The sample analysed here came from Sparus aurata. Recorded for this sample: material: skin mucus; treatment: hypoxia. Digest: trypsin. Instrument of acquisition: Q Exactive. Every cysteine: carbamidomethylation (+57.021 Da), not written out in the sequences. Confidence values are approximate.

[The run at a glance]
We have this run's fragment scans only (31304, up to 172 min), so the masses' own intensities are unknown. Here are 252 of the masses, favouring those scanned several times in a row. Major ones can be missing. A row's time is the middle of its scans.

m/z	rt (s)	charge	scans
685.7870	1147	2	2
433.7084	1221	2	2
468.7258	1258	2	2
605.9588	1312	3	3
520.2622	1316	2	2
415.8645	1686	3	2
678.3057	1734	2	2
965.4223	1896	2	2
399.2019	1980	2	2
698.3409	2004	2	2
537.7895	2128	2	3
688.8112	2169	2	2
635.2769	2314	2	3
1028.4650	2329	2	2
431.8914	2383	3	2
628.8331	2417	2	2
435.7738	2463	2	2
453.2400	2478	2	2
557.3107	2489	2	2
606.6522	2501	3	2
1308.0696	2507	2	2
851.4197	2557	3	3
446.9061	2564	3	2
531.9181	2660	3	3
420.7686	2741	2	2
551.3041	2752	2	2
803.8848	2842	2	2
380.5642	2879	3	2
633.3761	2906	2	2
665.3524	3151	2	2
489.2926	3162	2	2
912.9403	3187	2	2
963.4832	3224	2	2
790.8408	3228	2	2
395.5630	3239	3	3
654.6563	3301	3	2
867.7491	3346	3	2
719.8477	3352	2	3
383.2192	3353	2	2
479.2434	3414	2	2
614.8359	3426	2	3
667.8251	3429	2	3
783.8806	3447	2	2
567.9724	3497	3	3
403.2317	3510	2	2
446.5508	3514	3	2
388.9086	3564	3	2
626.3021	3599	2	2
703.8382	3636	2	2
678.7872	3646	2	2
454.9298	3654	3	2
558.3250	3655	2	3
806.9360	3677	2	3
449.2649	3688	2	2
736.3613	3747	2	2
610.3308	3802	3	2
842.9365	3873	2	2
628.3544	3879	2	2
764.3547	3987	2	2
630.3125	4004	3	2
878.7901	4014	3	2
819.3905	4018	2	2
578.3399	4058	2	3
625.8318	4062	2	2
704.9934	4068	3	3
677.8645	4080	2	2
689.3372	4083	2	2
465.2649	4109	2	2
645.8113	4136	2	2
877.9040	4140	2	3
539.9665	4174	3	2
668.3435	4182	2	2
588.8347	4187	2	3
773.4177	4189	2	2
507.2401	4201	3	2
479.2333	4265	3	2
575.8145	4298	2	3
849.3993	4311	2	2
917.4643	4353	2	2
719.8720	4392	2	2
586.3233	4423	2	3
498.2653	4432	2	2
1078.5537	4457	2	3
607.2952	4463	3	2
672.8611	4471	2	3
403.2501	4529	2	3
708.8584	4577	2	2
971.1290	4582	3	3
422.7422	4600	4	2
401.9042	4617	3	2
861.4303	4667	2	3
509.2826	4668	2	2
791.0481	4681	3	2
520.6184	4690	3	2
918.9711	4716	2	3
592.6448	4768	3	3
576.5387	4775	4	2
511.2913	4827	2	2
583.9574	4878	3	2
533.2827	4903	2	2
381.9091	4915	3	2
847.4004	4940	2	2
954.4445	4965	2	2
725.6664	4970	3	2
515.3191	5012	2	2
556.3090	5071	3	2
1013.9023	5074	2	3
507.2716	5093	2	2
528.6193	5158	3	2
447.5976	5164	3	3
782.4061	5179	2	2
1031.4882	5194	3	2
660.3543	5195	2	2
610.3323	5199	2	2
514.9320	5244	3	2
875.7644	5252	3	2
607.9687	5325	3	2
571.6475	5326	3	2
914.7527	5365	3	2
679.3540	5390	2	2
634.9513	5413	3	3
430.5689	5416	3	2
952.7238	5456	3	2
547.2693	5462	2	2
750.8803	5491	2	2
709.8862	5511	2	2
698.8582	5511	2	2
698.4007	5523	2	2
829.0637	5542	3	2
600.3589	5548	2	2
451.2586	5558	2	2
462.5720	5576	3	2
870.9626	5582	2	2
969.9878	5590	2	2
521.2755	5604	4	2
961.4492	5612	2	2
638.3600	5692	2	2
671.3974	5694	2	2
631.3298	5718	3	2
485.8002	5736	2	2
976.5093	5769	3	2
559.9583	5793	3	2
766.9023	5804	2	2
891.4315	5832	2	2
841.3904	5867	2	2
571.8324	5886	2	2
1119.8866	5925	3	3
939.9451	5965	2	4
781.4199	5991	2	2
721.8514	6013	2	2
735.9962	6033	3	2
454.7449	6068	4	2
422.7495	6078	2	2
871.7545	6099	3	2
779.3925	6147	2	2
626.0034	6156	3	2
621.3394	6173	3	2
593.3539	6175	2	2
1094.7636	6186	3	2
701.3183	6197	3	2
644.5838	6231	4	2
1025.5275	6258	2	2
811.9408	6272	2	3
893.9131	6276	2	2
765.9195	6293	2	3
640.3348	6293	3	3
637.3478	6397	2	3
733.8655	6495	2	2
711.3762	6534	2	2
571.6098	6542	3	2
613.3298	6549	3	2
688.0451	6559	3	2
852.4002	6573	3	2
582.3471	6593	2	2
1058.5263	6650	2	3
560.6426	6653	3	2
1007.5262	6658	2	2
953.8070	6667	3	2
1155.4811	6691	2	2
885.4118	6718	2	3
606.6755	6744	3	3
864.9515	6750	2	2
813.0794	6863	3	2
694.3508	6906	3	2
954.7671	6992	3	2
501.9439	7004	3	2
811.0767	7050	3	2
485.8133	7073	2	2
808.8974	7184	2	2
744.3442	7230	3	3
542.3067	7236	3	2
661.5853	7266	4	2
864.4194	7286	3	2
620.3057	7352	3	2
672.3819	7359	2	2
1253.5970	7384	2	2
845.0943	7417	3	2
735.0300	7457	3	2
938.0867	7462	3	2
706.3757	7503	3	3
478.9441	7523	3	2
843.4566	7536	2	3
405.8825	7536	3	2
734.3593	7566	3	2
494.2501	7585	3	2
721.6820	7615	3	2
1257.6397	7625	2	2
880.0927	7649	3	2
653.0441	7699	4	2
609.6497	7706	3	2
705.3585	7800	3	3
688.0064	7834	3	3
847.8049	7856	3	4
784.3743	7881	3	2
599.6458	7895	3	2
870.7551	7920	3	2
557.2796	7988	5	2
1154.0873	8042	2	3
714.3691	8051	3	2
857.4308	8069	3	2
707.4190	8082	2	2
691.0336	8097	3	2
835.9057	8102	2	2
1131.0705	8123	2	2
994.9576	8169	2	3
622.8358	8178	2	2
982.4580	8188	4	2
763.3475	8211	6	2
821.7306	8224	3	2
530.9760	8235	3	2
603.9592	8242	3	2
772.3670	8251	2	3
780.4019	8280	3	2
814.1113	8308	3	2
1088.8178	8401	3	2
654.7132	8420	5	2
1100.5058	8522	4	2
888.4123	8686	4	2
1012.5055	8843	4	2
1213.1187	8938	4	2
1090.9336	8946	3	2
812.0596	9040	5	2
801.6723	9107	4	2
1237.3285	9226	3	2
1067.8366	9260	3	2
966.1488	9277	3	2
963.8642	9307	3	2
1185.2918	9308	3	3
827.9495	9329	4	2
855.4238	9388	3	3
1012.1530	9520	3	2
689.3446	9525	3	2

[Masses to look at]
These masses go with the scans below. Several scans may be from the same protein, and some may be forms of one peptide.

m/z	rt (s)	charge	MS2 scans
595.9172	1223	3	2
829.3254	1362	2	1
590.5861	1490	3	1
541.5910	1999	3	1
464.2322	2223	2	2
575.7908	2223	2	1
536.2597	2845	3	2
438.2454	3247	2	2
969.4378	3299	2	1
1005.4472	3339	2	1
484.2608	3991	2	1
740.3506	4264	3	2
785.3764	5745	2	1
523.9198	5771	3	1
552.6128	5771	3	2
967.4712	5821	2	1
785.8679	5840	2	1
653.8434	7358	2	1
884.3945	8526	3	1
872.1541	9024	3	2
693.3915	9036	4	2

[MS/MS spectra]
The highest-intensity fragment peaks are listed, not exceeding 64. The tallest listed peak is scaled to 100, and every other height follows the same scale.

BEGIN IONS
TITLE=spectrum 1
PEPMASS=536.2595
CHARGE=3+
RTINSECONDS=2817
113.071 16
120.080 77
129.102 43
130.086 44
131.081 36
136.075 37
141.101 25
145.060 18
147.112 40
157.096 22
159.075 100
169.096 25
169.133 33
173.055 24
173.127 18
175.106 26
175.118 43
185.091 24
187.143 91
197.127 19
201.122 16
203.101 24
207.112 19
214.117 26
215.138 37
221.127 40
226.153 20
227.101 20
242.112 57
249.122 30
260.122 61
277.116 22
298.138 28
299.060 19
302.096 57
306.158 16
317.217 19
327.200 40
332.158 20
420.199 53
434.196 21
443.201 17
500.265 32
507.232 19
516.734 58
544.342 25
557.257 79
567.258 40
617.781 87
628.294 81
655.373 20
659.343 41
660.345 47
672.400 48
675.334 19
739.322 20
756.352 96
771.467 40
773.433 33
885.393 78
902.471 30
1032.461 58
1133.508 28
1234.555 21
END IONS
Putative IDs:
- TGTITTFEQAHNMR (confidence 99%)
Protein: Elongation factor 2 (EEF2, A0A671UK57)
Peak assignments: immonium F at 120.080 | a2 at 131.081 | b2 at 159.075 | int. TT-CO at 175.106 | y1 at 175.118 | int. TT-H2O at 185.091 | int. TI-CO at 187.143 | int. TI-H2O at 197.127 | int. TT at 203.101 | int. TI at 215.138 | int. TF-CO at 221.127 | b3-H2O at 242.112 | int. TF at 249.122 | b3 at 260.122 | int. FE at 277.116 | y2 at 306.158 | y3 at 420.199 | y7-H2O(2+) at 434.196 | y7(2+) at 443.201 | y8(2+) at 516.734 | y4 at 557.257 | y9(2+) at 567.258 | y10(2+) at 617.781 | y5 at 628.294 | y6-NH3 at 739.322 | y6 at 756.352 | y7 at 885.393 | y8 at 1032.461 | y9 at 1133.508 | y10 at 1234.555

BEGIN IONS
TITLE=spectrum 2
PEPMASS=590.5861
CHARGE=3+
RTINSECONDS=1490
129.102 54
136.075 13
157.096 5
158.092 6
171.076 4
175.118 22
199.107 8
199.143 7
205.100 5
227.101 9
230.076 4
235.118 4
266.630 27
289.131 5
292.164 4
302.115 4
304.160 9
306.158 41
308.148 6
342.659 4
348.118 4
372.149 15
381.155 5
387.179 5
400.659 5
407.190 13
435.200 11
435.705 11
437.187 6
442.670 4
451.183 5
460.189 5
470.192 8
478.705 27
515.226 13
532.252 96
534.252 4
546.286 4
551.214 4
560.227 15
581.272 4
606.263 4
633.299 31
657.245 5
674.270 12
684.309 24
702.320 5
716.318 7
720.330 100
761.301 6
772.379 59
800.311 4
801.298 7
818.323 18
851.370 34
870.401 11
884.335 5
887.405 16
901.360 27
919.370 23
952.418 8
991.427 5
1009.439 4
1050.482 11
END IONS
Putative IDs:
- KNDSDNSGTMSTPEMR (confidence 99%)
Protein: calpain-2 (LOC115583005, A0A671UTC0)
Peak assignments: y1-NH3 at 158.092 | b3-NH3(2+) at 171.076 | y1 at 175.118 | int. TP at 199.107 | int. PE at 227.101 | int. ND at 230.076 | y4(2+) at 266.630 | y2-NH3 at 289.131 | y2 at 306.158 | y5-H2O(2+) at 308.148 | b7-H2O(2+) at 372.149 | b7(2+) at 381.155 | b8-H2O(2+) at 400.659 | y3 at 435.200 | b9-H2O(2+) at 451.183 | b9(2+) at 460.189 | y4-NH3 at 515.226 | y4 at 532.252 | b5 at 560.227 | y5 at 633.299 | b6-NH3 at 657.245 | b6 at 674.270 | y6-H2O at 702.320 | y6 at 720.330 | b7 at 761.301 | b8-H2O at 800.311 | b8-NH3 at 801.298 | b8 at 818.323 | y7 at 851.370 | b9-H2O at 901.360 | b9 at 919.370 | y8 at 952.418 | y9-H2O at 991.427 | y9 at 1009.439

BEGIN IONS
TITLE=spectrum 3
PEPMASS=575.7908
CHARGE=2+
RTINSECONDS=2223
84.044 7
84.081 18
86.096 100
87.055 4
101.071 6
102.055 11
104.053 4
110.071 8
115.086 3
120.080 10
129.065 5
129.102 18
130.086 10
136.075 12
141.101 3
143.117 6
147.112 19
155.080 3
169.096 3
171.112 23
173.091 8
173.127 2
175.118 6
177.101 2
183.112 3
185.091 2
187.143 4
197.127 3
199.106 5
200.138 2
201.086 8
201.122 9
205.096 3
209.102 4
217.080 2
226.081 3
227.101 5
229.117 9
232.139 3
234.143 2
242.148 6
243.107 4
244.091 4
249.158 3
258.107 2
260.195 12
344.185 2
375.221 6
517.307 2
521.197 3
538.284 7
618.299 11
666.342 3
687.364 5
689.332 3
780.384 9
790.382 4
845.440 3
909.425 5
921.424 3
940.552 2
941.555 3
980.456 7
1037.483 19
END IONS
Putative IDs:
- IGAENQYDIK (confidence 99%)
Protein: Uncharacterized protein (A0A671VBW7)
Peak assignments: immonium E-H2O at 84.044 | immonium K-NH3 at 84.081 | immonium L/I at 86.096 | immonium N at 87.055 | immonium Q at 101.071 | immonium E at 102.055 | int. GA at 129.065 | y1-H2O at 129.102 | y1-NH3 at 130.086 | immonium Y at 136.075 | a2 at 143.117 | y1 at 147.112 | b2 at 171.112 | int. AE-CO at 173.091 | int. AE at 201.086 | int. EN-H2O at 226.081 | b3 at 242.148 | int. NQ at 243.107 | int. EN at 244.091 | int. GAE at 258.107 | y2 at 260.195 | y3 at 375.221 | int. NQYD at 521.197 | y4 at 538.284 | y5 at 666.342 | y6 at 780.384 | y7 at 909.425 | y8 at 980.456 | y9 at 1037.483
Apparently also in the isolation window: VEMTAPVSCR, 2+, precursor 575.27. Ions: y1 at 175.118 | b2 at 229.117 | y5 at 618.299 | y6 at 689.332 | y7 at 790.382 | y8 at 921.424

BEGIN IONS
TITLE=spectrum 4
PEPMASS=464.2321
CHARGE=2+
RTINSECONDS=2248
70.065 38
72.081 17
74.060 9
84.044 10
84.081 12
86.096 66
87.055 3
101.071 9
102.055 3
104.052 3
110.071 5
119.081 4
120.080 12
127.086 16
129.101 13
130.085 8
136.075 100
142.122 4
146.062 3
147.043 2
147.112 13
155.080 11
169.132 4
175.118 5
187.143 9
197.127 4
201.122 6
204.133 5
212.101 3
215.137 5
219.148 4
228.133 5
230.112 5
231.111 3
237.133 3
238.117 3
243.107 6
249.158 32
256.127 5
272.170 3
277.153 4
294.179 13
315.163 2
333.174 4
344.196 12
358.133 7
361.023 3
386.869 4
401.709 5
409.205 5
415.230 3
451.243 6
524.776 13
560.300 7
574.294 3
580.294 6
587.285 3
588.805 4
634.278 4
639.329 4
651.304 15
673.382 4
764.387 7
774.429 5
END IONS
Putative IDs:
- YLNQDFK (confidence 99%)
Protein: calpain-2 (LOC115583005, A0A671UTC0)
Peak assignments: immonium Q-NH3 at 84.044 | immonium K-NH3 at 84.081 | immonium L/I at 86.096 | immonium N at 87.055 | immonium Q at 101.071 | immonium F at 120.080 | y1-H2O at 129.101 | y1-NH3 at 130.085 | immonium Y at 136.075 | y1 at 147.112 | int. LN at 228.133 | int. NQ at 243.107 | a2 at 249.158 | b2 at 277.153 | y2 at 294.179 | int. NQD at 358.133 | y3 at 409.205 | b5 at 634.278 | y5 at 651.304 | y6 at 764.387
Apparently also in the isolation window: GPTINIEGK, 2+, precursor 464.76. Ions: b2 at 155.080 | y2 at 204.133 | b3 at 256.127 | y3 at 333.174 | y5 at 560.300 | y6 at 673.382 | y7 at 774.429

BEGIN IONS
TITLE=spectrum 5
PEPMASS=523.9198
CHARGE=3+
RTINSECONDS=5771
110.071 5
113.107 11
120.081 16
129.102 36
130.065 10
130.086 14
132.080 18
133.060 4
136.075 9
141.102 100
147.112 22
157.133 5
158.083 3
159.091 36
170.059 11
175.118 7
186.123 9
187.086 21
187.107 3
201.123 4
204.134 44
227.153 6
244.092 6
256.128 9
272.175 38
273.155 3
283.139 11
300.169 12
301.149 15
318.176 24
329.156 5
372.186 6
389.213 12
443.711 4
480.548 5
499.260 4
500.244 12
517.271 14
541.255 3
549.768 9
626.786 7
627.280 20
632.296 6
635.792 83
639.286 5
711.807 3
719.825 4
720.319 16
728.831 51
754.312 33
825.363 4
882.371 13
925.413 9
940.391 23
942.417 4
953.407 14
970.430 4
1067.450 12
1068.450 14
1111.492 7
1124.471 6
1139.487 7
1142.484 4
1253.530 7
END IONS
Putative IDs:
- LWGDRYFDQANGK (confidence 99%)
Protein: Elongation factor 2 (EEF2, A0A671UK57)
Peak assignments: immonium F at 120.081 | y1-H2O at 129.102 | y1-NH3 at 130.086 | immonium Y at 136.075 | y1 at 147.112 | immonium W at 159.091 | y2-H2O at 186.123 | y2-NH3 at 187.107 | y2 at 204.134 | int. DQ at 244.092 | a2 at 272.175 | b2 at 300.169 | y3-NH3 at 301.149 | y3 at 318.176 | int. GDR at 329.156 | y4-NH3 at 372.186 | y4 at 389.213 | y5-NH3 at 500.244 | y5 at 517.271 | y9-NH3(2+) at 541.255 | y9(2+) at 549.768 | b10(2+) at 626.786 | y11-NH3(2+) at 627.280 | y6 at 632.296 | y11(2+) at 635.792 | y12-H2O(2+) at 719.825 | y12-NH3(2+) at 720.319 | y12(2+) at 728.831

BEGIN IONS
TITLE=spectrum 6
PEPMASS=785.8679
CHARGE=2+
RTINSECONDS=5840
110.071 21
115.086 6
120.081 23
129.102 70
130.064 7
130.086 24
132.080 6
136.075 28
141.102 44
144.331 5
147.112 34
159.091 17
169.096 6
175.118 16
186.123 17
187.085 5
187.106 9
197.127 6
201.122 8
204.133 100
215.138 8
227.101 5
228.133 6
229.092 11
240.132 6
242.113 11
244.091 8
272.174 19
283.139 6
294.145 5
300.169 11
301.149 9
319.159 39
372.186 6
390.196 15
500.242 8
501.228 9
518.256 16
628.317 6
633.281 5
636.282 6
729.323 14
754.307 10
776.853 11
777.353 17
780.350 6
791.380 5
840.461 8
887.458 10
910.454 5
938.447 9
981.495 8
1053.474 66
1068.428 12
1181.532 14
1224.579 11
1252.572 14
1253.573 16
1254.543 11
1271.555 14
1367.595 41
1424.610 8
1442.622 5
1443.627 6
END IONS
Relative to scan 5, the neutral mass is about 0.98 Da heavier. Recurring here: scan 5's b2, y1 and y2. Moved by the same mass, divided by the ion's charge: scan 5's y3 to 319.159, y4 to 390.196, y5 to 518.256, y6 to 633.281, y11(2+) to 636.282.
Putative IDs:
- LWGDRYFDQAN(deam)GK (confidence 99%)
Protein: Elongation factor 2 (EEF2, A0A671UK57)
Peak assignments: immonium F at 120.081 | y1-H2O at 129.102 | y1-NH3 at 130.086 | immonium Y at 136.075 | y1 at 147.112 | immonium W at 159.091 | y2-H2O at 186.123 | y2-NH3 at 187.106 | y2 at 204.133 | int. DQ at 244.091 | a2 at 272.174 | b2 at 300.169 | y3-H2O at 301.149 | y3 at 319.159 | y4-H2O at 372.186 | y4 at 390.196 | y5-NH3 at 501.228 | y5 at 518.256 | b5 at 628.317 | y6 at 633.281 | y11(2+) at 636.282 | y12(2+) at 729.323 | prec-H2O(2+) at 776.853 | prec-NH3(2+) at 777.353 | y7 at 780.350 | b6 at 791.380 | a7 at 910.454 | b7 at 938.447 | b8 at 1053.474 | b9 at 1181.532 | a10 at 1224.579 | b10 at 1252.572 | b10+i at 1253.573 | y11-NH3 at 1254.543 | y11 at 1271.555 | b11 at 1367.595 | b12 at 1424.610

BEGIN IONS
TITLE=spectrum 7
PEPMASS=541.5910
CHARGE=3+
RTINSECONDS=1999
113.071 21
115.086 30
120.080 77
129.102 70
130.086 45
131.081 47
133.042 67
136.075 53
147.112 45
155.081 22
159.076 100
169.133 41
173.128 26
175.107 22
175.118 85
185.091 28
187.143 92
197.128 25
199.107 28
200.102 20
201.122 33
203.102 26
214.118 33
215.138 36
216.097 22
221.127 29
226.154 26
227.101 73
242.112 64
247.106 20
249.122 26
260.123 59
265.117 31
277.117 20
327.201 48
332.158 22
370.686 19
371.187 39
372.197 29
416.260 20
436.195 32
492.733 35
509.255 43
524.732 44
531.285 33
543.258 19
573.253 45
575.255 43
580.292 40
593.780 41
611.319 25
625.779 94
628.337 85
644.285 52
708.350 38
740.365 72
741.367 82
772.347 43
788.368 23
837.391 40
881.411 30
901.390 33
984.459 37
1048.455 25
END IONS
Compared with scan 1, this peptide measures about 15.99 Da heavier. The peaks in common include that scan's b2, b3 and y1. Moved by the same mass: that scan's y3 to 436.195, y4 to 573.253, y5 to 644.285, y6 to 772.347, y7 to 901.390.
Putative IDs:
- TGTITTFEQAHNM(ox)R (confidence 99%)
Protein: Elongation factor 2 (EEF2, A0A671UK57)
Peak assignments: immonium F at 120.080 | a2 at 131.081 | b2 at 159.076 | y1 at 175.118 | b3-H2O at 242.112 | b3 at 260.123 | y3-CH4SO at 372.197 | y3 at 436.195 | y8-CH4SO(2+) at 492.733 | y4-CH4SO at 509.255 | y8(2+) at 524.732 | y9-CH4SO(2+) at 543.258 | y4 at 573.253 | y9(2+) at 575.255 | y5-CH4SO at 580.292 | y10-CH4SO(2+) at 593.780 | y10(2+) at 625.779 | y5 at 644.285 | y6-CH4SO at 708.350 | y6 at 772.347 | y7-CH4SO at 837.391 | y7 at 901.390 | y8-CH4SO at 984.459 | y8 at 1048.455
Apparently also in the isolation window: EYCPDIQR, 2+, precursor 540.74. Ions: y3 at 416.260 | y4 at 531.285 | y5 at 628.337 | y6 at 788.368

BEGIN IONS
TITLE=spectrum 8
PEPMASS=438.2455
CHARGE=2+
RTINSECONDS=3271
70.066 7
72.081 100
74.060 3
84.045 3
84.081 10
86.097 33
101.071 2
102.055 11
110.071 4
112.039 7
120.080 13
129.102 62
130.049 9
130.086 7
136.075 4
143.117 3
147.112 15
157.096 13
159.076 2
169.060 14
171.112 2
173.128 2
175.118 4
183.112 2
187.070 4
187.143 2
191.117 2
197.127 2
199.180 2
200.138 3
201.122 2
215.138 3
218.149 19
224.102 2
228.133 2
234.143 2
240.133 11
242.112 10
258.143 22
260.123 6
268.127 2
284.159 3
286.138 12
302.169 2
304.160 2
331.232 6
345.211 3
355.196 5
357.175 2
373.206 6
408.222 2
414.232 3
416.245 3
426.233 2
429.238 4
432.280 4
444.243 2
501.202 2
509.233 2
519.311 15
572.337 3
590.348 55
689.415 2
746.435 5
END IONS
Putative IDs:
- (ac)-SGVASTLAK (confidence 99%)
Protein: calpain-2 (LOC115583005, A0A671UTC0)
Peak assignments: immonium V at 72.081 | immonium T at 74.060 | immonium K-NH3 at 84.081 | immonium L/I at 86.097 | a1 at 102.055 | y1-H2O at 129.102 | b1 at 130.049 | y1-NH3 at 130.086 | int. VA-CO at 143.117 | y1 at 147.112 | int. GV at 157.096 | a2 at 159.076 | b2-H2O at 169.060 | int. VA at 171.112 | b2 at 187.070 | int. TL-CO at 187.143 | int. TL-H2O at 197.127 | y2-H2O at 200.138 | y2-NH3 at 201.122 | int. TL at 215.138 | y2 at 218.149 | int. GVA at 228.133 | int. AST-H2O at 242.112 | a3 at 258.143 | int. AST at 260.123 | b3-H2O at 268.127 | int. STL-H2O at 284.159 | b3 at 286.138 | int. STL at 302.169 | y3 at 331.232 | y7(2+) at 345.211 | b4 at 357.175 | int. ASTL at 373.206 | prec-H2O(2+) at 429.238 | y4 at 432.280 | y5 at 519.311 | y6-H2O at 572.337 | y6 at 590.348 | y7 at 689.415 | y8 at 746.435

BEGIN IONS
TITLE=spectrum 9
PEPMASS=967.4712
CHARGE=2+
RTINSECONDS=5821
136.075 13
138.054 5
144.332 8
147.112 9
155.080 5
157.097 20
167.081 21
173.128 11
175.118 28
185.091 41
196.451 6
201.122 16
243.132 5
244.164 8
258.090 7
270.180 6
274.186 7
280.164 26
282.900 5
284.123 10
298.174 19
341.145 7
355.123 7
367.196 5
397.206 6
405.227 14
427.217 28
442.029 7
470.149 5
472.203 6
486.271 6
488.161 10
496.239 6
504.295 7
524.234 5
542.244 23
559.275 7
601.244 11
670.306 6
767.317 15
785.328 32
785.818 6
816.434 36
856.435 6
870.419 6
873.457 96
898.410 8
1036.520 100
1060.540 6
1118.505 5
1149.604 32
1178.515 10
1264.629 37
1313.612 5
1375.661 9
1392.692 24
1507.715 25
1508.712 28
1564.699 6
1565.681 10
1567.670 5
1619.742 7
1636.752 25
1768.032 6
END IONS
Putative IDs:
- PSIEDQDIYGPNTVMVR (confidence 99%)
Protein: Tight junction protein 2a (zona occludens 2) (TJP2, A0A671XIC6)
Peak assignments: immonium Y at 136.075 | int. GP at 155.080 | a2 at 157.097 | b2-H2O at 167.081 | int. SI-CO at 173.128 | y1 at 175.118 | b2 at 185.091 | int. SI at 201.122 | int. IE at 243.132 | a3 at 270.180 | y2 at 274.186 | b3-H2O at 280.164 | b3 at 298.174 | y3 at 405.227 | b4 at 427.217 | int. DQDI at 472.203 | int. EDQD at 488.161 | y4 at 504.295 | b5-H2O at 524.234 | b5 at 542.244 | b6 at 670.306 | b7-H2O at 767.317 | b7 at 785.328 | y7 at 816.434 | y8-NH3 at 856.435 | a8 at 870.419 | y8 at 873.457 | b8 at 898.410 | y9 at 1036.520 | b10 at 1118.505 | y10 at 1149.604 | y11 at 1264.629 | y12-NH3 at 1375.661 | y12 at 1392.692 | y13 at 1507.715 | y13+i at 1508.712 | y14-NH3 at 1619.742 | y14 at 1636.752

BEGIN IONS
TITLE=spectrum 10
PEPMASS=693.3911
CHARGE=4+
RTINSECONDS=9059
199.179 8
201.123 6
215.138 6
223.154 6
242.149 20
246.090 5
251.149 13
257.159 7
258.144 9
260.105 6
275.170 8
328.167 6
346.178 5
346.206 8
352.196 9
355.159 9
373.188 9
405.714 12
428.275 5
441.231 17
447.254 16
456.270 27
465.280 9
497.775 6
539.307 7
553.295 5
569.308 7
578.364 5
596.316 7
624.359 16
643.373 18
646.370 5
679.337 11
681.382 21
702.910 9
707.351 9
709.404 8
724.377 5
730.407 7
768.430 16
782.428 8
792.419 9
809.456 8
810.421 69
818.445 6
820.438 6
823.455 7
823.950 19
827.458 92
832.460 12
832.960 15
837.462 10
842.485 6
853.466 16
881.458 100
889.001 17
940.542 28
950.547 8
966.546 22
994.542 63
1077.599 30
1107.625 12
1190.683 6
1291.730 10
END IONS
Putative IDs:
- RWLPAGEALLQMITIHLPSPVTAQK (confidence 99%)
Protein: Elongation factor 2 (EEF2, A0A671UK57)
Peak assignments: int. VT at 201.123 | int. IT at 215.138 | int. IH-CO at 223.154 | int. LQ at 242.149 | int. IH at 251.149 | y2-H2O at 257.159 | y2-NH3 at 258.144 | int. QM at 260.105 | y2 at 275.170 | int. MIT-H2O at 328.167 | int. MIT at 346.178 | y3 at 346.206 | int. TIH at 352.196 | int. PAGE at 355.159 | int. LQM at 373.188 | b7(2+) at 405.714 | a3 at 428.275 | b8(2+) at 441.231 | y4 at 447.254 | b3 at 456.270 | int. ITIH at 465.280 | b9(2+) at 497.775 | y10(2+) at 539.307 | int. PSPVTA at 553.295 | b5 at 624.359 | y6 at 643.373 | y12(2+) at 646.370 | b6 at 681.382 | y13(2+) at 702.910 | y7 at 730.407 | y14(2+) at 768.430 | a7 at 782.428 | b7 at 810.421 | y15-H2O(2+) at 823.455 | y15-NH3(2+) at 823.950 | y8 at 827.458 | y15(2+) at 832.460 | y15(2+)+i at 832.960 | a8 at 853.466 | b8 at 881.458 | y16(2+) at 889.001 | y9 at 940.542 | a9 at 966.546 | b9 at 994.542 | y10 at 1077.599 | b10 at 1107.625 | y11 at 1190.683 | y12 at 1291.730

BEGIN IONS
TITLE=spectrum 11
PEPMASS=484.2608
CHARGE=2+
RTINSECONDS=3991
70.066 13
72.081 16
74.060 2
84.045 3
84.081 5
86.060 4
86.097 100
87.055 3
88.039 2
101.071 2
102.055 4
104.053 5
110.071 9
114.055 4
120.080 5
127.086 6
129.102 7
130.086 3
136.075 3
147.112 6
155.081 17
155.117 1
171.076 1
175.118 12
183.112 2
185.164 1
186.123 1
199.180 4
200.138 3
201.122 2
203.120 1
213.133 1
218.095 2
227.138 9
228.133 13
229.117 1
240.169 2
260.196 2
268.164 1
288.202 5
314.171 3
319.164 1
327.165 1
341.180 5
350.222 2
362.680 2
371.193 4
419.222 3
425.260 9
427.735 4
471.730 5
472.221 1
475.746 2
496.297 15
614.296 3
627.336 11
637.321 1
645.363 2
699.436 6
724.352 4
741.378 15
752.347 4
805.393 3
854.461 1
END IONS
Putative IDs:
- (ac)-ALNMAHIR (confidence 99%)
Protein: Muscleblind-like splicing regulator 1 (MBNL1, A0A671Y1R1)
Peak assignments: a1 at 86.060 | immonium L/I at 86.097 | immonium N at 87.055 | immonium M at 104.053 | immonium H at 110.071 | b1 at 114.055 | y1 at 175.118 | int. LN-CO at 200.138 | b2 at 227.138 | int. LN at 228.133 | y2 at 288.202 | y5(2+) at 314.171 | b3 at 341.180 | y6-NH3(2+) at 362.680 | y6(2+) at 371.193 | y7-NH3(2+) at 419.222 | y3 at 425.260 | y7(2+) at 427.735 | b4 at 472.221 | prec-NH3(2+) at 475.746 | y4 at 496.297 | y5 at 627.336 | y6-NH3 at 724.352 | y6 at 741.378 | y7 at 854.461

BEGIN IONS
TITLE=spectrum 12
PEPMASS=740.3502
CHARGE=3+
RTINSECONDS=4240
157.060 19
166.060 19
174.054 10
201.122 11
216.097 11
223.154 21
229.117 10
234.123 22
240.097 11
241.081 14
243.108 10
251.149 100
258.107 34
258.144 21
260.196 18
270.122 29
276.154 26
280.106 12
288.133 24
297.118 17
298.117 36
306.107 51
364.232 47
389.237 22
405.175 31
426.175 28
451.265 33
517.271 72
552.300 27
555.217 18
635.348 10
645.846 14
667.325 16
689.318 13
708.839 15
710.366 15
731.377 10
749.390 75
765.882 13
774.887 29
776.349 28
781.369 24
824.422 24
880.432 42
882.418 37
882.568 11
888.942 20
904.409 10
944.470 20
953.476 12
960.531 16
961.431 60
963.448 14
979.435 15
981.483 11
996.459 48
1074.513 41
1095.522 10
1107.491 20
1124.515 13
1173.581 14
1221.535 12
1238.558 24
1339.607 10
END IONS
Putative IDs:
- LHISPSNMTNQNTNDYLEK (confidence 99%)
Protein: Histone deacetylase 1 (HDAC1, A0A671WHX6)
Peak assignments: int. IS at 201.122 | int. TN at 216.097 | a2 at 223.154 | int. NQ at 243.108 | b2 at 251.149 | y2-H2O at 258.144 | y2 at 276.154 | b3 at 364.232 | y3 at 389.237 | b4 at 451.265 | y4 at 552.300 | b6 at 635.348 | y5 at 667.325 | b7-H2O at 731.377 | b7 at 749.390 | y6 at 781.369 | b8 at 880.432 | y7 at 882.418 | b17-H2O(2+) at 963.448 | y8-NH3 at 979.435 | b9 at 981.483 | y8 at 996.459 | b10 at 1095.522 | y9-NH3 at 1107.491 | y9 at 1124.515 | y10-NH3 at 1221.535 | y10 at 1238.558 | y11 at 1339.607

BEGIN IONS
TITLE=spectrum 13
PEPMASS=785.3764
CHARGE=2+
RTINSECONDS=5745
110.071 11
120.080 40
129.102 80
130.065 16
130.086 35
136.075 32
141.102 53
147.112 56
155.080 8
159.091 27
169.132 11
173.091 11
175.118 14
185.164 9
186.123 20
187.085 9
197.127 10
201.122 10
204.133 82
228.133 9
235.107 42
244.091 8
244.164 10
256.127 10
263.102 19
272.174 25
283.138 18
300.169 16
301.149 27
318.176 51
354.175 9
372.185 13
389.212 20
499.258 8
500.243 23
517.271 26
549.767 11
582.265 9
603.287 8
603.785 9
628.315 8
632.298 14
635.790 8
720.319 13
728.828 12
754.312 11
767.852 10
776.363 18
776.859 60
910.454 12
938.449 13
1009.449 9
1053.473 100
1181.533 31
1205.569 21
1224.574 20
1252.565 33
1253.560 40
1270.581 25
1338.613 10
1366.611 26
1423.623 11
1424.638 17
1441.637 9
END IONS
The same neutral mass as scan 5, at another charge and at about the same time. The peaks in common include scan 5's y2, y3, y4, y5, y6, y9(2+), y11(2+) and y12(2+).
Putative IDs:
- LWGDRYFDQANGK (confidence 99%)
Protein: Elongation factor 2 (EEF2, A0A671UK57)
Peak assignments: immonium F at 120.080 | y1-H2O at 129.102 | y1-NH3 at 130.086 | immonium Y at 136.075 | y1 at 147.112 | immonium W at 159.091 | y2-H2O at 186.123 | y2 at 204.133 | int. FD-CO at 235.107 | int. DQ at 244.091 | int. FD at 263.102 | a2 at 272.174 | b2 at 300.169 | y3-NH3 at 301.149 | y3 at 318.176 | y4-NH3 at 372.185 | y4 at 389.212 | y5-NH3 at 500.243 | y5 at 517.271 | y9(2+) at 549.767 | b9-H2O(2+) at 582.265 | b5 at 628.315 | y6 at 632.298 | y11(2+) at 635.790 | y12-NH3(2+) at 720.319 | y12(2+) at 728.828 | prec-H2O(2+) at 776.363 | prec-NH3(2+) at 776.859 | a7 at 910.454 | b7 at 938.449 | b8 at 1053.473 | b9 at 1181.533 | a10 at 1224.574 | b10 at 1252.565 | b10+i at 1253.560 | y11 at 1270.581 | a11 at 1338.613 | b11 at 1366.611 | b12 at 1423.623 | b12+i at 1424.638

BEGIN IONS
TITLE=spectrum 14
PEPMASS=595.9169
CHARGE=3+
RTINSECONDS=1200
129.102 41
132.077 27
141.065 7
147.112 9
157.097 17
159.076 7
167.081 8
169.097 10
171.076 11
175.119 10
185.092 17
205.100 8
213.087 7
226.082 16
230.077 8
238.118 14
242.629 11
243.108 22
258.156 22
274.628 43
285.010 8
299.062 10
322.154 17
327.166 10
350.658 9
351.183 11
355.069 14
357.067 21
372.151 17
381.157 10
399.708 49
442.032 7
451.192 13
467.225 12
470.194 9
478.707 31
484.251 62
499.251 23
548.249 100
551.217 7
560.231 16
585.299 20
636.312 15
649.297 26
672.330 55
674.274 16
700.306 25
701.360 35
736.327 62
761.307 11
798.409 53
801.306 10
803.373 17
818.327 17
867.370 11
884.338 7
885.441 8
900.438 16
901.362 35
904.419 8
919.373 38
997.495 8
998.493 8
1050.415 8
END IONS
Relative to scan 2, the neutral mass is about 15.99 Da heavier. Shared peaks include scan 2's b5, b6, b7, b7(2+), b8, b9 and y1. Moved by the same mass, divided by the ion's charge: scan 2's y2 to 322.154, y3 to 451.192, y4 to 548.249, y4(2+) to 274.628, y5 to 649.297.
Putative IDs:
- KNDSDNSGTMSTPEM(ox)R (confidence 99%)
Protein: calpain-2 (LOC115583005, A0A671UTC0)
Peak assignments: b3-NH3(2+) at 171.076 | y1 at 175.119 | y4-CH4SO(2+) at 242.629 | y2-CH4SO at 258.156 | y4(2+) at 274.628 | y2 at 322.154 | b7-H2O(2+) at 372.151 | b7(2+) at 381.157 | y3 at 451.192 | y4-CH4SO at 484.251 | y4 at 548.249 | b5 at 560.231 | y5-CH4SO at 585.299 | y5 at 649.297 | y6-CH4SO at 672.330 | b6 at 674.274 | y6 at 736.327 | b7 at 761.307 | b8-NH3 at 801.306 | y7-CH4SO at 803.373 | b8 at 818.327 | y7 at 867.370 | b9-H2O at 901.362 | y8-CH4SO at 904.419 | b9 at 919.373 | b10 at 1050.415

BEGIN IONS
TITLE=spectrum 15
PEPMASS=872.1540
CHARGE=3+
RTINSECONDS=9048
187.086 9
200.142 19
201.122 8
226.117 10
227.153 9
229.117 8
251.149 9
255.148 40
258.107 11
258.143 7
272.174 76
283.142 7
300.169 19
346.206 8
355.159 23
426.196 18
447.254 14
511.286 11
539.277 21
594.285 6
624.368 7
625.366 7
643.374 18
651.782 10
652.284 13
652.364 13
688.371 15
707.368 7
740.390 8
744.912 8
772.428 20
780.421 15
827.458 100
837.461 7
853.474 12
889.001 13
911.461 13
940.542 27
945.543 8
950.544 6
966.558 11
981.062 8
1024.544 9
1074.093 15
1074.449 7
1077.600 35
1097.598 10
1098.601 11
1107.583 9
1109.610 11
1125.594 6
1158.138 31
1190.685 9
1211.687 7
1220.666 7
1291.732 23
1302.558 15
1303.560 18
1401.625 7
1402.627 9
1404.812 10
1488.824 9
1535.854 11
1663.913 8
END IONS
Compared with scan 10, the neutral mass is about 156.10 Da lighter. Recurring here: scan 10's y4, y6, y8, y9, y10, y11, y12 and y16(2+). Moved by the same mass: scan 10's b3 to 300.169 (b2 here).
Putative IDs:
- WLPAGEALLQMITIHLPSPVTAQK (confidence 99%)
Protein: Elongation factor 2 (EEF2, A0A671UK57)
Peak assignments: int. VT at 201.122 | int. PAG at 226.117 | int. IH at 251.149 | int. AGE at 258.107 | y2-NH3 at 258.143 | a2 at 272.174 | b2 at 300.169 | y3 at 346.206 | int. PAGE at 355.159 | int. PAGEA at 426.196 | y4 at 447.254 | int. PAGEAL at 539.277 | y6-H2O at 625.366 | y6 at 643.374 | y22(3+) at 772.428 | y8 at 827.458 | y16(2+) at 889.001 | y9 at 940.542 | y17(2+) at 945.543 | y18(2+) at 981.062 | y20(2+) at 1074.093 | y10 at 1077.600 | y21(2+) at 1109.610 | y22(2+) at 1158.138 | y11 at 1190.685 | y12 at 1291.732 | y13 at 1404.812 | y14 at 1535.854 | y15 at 1663.913
Apparently also in the isolation window: VEGELRDICDDVLMLLDDHLIK, 3+, precursor 871.11. Ions: b2 at 229.117 | y6 at 740.390 | y7 at 853.474 | y8 at 966.558 | y9 at 1097.598 | b11 at 1302.558 | b12 at 1401.625

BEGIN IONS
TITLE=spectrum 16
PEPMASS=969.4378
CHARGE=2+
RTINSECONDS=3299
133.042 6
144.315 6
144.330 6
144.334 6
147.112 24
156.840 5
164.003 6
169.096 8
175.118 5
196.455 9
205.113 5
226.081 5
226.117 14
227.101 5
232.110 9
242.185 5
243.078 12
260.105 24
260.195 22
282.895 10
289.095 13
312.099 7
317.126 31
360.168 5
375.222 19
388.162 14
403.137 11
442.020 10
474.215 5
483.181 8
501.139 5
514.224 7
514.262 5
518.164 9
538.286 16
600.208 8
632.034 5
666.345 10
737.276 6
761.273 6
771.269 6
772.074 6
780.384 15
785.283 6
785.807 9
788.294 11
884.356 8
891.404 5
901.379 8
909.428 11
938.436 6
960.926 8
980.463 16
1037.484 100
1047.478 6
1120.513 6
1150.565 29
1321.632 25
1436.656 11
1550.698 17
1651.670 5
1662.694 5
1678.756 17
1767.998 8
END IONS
Compared with scan 3, the neutral mass is about 787.29 Da heavier. Shared peaks include scan 3's y2, y3, y4, y5, y6, y7, y8 and y9.
Putative IDs:
- VCGANDGNIGAENQYDIK (confidence 99%)
Protein: Uncharacterized protein (A0A671VBW7)
Peak assignments: immonium C(cam) at 133.042 | y1 at 147.112 | a2 at 232.110 | y2-H2O at 242.185 | b2 at 260.105 | y2 at 260.195 | int. CGA at 289.095 | b3 at 317.126 | a4 at 360.168 | y3 at 375.222 | b4 at 388.162 | int. CGAN at 403.137 | y4 at 538.286 | b6-NH3 at 600.208 | y5 at 666.345 | b8-NH3 at 771.269 | y6 at 780.384 | b8 at 788.294 | b9-NH3 at 884.356 | b9 at 901.379 | y7 at 909.428 | prec-NH3(2+) at 960.926 | y8 at 980.463 | y9 at 1037.484 | y10 at 1150.565 | y12 at 1321.632 | y13 at 1436.656 | y14 at 1550.698 | y16 at 1678.756

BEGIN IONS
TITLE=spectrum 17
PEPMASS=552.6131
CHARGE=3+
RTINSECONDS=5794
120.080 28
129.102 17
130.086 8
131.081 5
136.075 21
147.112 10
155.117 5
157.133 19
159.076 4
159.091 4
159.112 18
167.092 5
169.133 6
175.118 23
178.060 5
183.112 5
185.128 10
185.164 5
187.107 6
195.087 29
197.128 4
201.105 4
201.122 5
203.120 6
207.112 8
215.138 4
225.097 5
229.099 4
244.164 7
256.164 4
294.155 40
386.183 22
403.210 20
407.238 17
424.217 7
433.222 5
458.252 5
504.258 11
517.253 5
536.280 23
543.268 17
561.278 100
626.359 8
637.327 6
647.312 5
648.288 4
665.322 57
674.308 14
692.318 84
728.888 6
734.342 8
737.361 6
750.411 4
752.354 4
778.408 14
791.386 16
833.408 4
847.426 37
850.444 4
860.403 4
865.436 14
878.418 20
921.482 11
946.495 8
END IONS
Putative IDs:
- GHVIEEISVMGTPMR (confidence 99%)
Protein: Elongation factor 2 (EEF2, A0A671UK57)
Peak assignments: int. GT-CO at 131.081 | int. GT at 159.076 | int. SV-CO at 159.112 | a2 at 167.092 | y1 at 175.118 | int. IS-H2O at 183.112 | int. SV at 187.107 | b2 at 195.087 | int. PM-CO at 201.105 | int. IS at 201.122 | int. PM at 229.099 | b3 at 294.155 | y3-NH3 at 386.183 | y3 at 403.210 | b4 at 407.238 | b8-H2O(2+) at 424.217 | b8(2+) at 433.222 | y4 at 504.258 | b5 at 536.280 | y5-H2O at 543.268 | y5 at 561.278 | a6 at 637.327 | b6-H2O at 647.312 | b6 at 665.322 | y6-H2O at 674.308 | y6 at 692.318 | a7 at 750.411 | b7 at 778.408 | y7 at 791.386 | b8-H2O at 847.426 | y8-H2O at 860.403 | b8 at 865.436 | y8 at 878.418 | b9-H2O at 946.495

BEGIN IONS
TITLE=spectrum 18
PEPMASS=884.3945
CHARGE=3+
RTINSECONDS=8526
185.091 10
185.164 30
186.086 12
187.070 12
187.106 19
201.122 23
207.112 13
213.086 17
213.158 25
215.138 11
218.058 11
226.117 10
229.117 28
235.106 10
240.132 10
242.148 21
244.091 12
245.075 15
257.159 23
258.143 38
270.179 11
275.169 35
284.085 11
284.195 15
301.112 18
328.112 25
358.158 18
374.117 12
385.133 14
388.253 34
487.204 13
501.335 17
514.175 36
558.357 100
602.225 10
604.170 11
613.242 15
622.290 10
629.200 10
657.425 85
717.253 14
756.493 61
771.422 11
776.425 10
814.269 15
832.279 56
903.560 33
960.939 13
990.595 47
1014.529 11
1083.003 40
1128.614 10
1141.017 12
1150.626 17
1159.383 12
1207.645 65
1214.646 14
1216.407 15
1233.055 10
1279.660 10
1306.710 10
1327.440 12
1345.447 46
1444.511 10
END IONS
Putative IDs:
- LDEEDDDPDDGEVGCSFVVGLIQK (confidence 99%)
Protein: calpain-2 (LOC115583005, A0A671UTC0)
Peak assignments: int. DP-CO at 185.091 | int. GE at 187.070 | a2 at 201.122 | int. SF-CO at 207.112 | int. DP at 213.086 | int. GC at 218.058 | b2 at 229.117 | int. SF at 235.106 | int. IQ at 242.148 | int. DE at 245.075 | y2-H2O at 257.159 | y2-NH3 at 258.143 | int. VGL at 270.179 | y2 at 275.169 | int. GLI at 284.195 | int. DDP at 328.112 | b3 at 358.158 | int. DEE at 374.117 | int. PDDG at 385.133 | y3 at 388.253 | b4 at 487.204 | y4 at 501.335 | int. PDDGE at 514.175 | y5 at 558.357 | b5 at 602.225 | int. PDDGEV at 613.242 | y6 at 657.425 | b6 at 717.253 | y7 at 756.493 | b7-H2O at 814.269 | b7 at 832.279 | y8 at 903.560 | y9 at 990.595 | y10 at 1150.626 | b10 at 1159.383 | y11 at 1207.645 | b11 at 1216.407 | y12 at 1306.710 | b12-H2O at 1327.440 | b12 at 1345.447 | b13 at 1444.511

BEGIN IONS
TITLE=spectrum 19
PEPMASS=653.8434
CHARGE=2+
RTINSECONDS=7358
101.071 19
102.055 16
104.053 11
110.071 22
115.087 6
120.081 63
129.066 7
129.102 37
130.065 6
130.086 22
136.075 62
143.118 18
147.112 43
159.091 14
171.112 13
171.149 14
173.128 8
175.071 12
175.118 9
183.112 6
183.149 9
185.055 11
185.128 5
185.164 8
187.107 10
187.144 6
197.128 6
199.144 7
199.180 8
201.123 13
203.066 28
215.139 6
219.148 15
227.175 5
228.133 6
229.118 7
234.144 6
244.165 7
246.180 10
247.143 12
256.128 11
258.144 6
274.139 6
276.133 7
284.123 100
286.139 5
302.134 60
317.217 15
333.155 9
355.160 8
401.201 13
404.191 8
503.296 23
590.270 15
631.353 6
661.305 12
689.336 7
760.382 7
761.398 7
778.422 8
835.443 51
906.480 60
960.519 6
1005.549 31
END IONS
Putative IDs:
- DSVVAGFQWAVK (confidence 99%)
Protein: Elongation factor 2 (EEF2, A0A671UK57)
Peak assignments: immonium Q at 101.071 | immonium F at 120.081 | int. AG at 129.066 | y1-H2O at 129.102 | y1-NH3 at 130.086 | int. VA-CO at 143.118 | y1 at 147.112 | immonium W at 159.091 | int. VA at 171.112 | int. VV-CO at 171.149 | a2 at 175.071 | b2-H2O at 185.055 | int. SV at 187.107 | int. VV at 199.144 | b2 at 203.066 | int. VAG at 228.133 | y2 at 246.180 | a3 at 274.139 | int. FQ at 276.133 | b3-H2O at 284.123 | b3 at 302.134 | y3 at 317.217 | int. GFQ at 333.155 | b4 at 401.201 | int. AGFQ at 404.191 | y4 at 503.296 | y5 at 631.353 | y6-NH3 at 761.398 | y6 at 778.422 | y7 at 835.443 | y8 at 906.480 | y9 at 1005.549

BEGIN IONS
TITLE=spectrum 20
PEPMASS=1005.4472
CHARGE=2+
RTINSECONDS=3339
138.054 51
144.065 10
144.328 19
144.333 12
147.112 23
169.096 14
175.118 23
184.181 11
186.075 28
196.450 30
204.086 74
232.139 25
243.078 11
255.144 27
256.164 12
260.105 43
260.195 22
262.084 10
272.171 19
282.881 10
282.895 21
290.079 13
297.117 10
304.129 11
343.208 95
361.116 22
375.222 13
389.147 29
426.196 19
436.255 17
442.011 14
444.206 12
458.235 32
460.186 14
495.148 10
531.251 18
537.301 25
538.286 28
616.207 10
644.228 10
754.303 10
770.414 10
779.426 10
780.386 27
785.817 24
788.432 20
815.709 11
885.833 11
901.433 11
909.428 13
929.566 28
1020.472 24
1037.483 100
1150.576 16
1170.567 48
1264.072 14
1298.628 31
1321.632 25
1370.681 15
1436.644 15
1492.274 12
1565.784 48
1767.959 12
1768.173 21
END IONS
Against scan 3, the neutral mass is about 859.31 Da heavier. Recurring here: that scan's y1, y2, y3, y4, y6, y7 and y9.
Putative IDs:
- VCEANDGNIGAENQYDIK (confidence 99%)
Protein: a variant or close relative of Uncharacterized protein (A0A671VBW7)
Peak assignments: y1 at 147.112 | b2 at 260.105 | y2 at 260.195 | int. CEA at 361.116 | y3 at 375.222 | b3 at 389.147 | b4 at 460.186 | y4 at 538.286 | y6 at 780.386 | y7 at 909.428 | y9 at 1037.483 | y10 at 1150.576 | y12 at 1321.632

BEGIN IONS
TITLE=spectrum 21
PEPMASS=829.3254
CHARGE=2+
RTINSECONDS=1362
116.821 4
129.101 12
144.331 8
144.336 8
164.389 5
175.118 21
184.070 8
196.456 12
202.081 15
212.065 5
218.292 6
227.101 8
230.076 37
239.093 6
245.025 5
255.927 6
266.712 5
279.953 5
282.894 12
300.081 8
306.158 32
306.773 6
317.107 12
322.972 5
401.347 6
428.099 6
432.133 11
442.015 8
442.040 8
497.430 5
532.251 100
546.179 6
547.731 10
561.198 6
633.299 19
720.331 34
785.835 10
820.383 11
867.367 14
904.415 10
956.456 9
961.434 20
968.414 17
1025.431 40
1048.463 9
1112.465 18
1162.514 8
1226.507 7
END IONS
Against scan 14, the neutral mass is about 128.09 Da lighter. The peaks in common include scan 14's y1 and y7. Shifted by that mass: that scan's b5 to 432.133 (b4 here), b6 to 546.179 (b5 here).
Putative IDs:
- NDSDNSGTM(ox)STPEMR (confidence 99%)
Protein: calpain-2 (LOC115583005, A0A671UTC0)
Peak assignments: y1 at 175.118 | a2 at 202.081 | b2-H2O at 212.065 | int. PE at 227.101 | b2 at 230.076 | b3-NH3 at 300.081 | y2 at 306.158 | b3 at 317.107 | b4 at 432.133 | y4 at 532.251 | b5 at 546.179 | y10-H2O(2+) at 547.731 | y5 at 633.299 | y6 at 720.331 | y7 at 867.367 | y8-CH4SO at 904.415 | y9-CH4SO at 961.434 | y8 at 968.414 | y9 at 1025.431 | y10-CH4SO at 1048.463 | y10 at 1112.465 | y11-CH4SO at 1162.514 | y11 at 1226.507

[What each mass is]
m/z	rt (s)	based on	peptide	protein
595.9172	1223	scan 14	KNDSDNSGTMSTPEM(ox)R	calpain-2 (A0A671UTC0)
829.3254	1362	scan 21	NDSDNSGTM(ox)STPEMR	calpain-2 (A0A671UTC0)
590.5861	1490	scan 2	KNDSDNSGTMSTPEMR	calpain-2 (A0A671UTC0)
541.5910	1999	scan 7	TGTITTFEQAHNM(ox)R	EEF2
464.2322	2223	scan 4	YLNQDFK	calpain-2 (A0A671UTC0)
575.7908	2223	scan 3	IGAENQYDIK	Uncharacterized protein (A0A671VBW7)
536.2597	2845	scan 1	TGTITTFEQAHNMR	EEF2
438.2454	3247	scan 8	(ac)-SGVASTLAK	calpain-2 (A0A671UTC0)
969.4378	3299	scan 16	VCGANDGNIGAENQYDIK	Uncharacterized protein (A0A671VBW7)
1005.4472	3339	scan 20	VCEANDGNIGAENQYDIK	a variant or close relative of Uncharacterized protein (A0A671VBW7)
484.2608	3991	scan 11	(ac)-ALNMAHIR	MBNL1
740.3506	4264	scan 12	LHISPSNMTNQNTNDYLEK	HDAC1
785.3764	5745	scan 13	LWGDRYFDQANGK	EEF2
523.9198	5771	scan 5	LWGDRYFDQANGK	EEF2
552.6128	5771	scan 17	GHVIEEISVMGTPMR	EEF2
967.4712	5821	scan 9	PSIEDQDIYGPNTVMVR	TJP2
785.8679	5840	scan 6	LWGDRYFDQAN(deam)GK	EEF2
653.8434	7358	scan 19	DSVVAGFQWAVK	EEF2
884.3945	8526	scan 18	LDEEDDDPDDGEVGCSFVVGLIQK	calpain-2 (A0A671UTC0)
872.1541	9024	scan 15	WLPAGEALLQMITIHLPSPVTAQK	EEF2
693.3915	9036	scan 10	RWLPAGEALLQMITIHLPSPVTAQK	EEF2

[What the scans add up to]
- Scans 1, 5, 6, 7, 10, 13, 15, 17 and 19: 6 peptides of Elongation factor 2 (EEF2, A0A671UK57). These scans cover residues 262-274, 344-368, 484-497, 679-690 and 770-784 of its 860 residues.
- Scans 2, 4, 8, 14, 18 and 21: 5 peptides of calpain-2 (LOC115583005, A0A671UTC0). These scans cover residues 2-10, 27-33, 388-411 and 611-626 of its 709 residues.
- Scans 3, 16 and 20: 3 peptides of Uncharacterized protein (A0A671VBW7) or of its close relatives.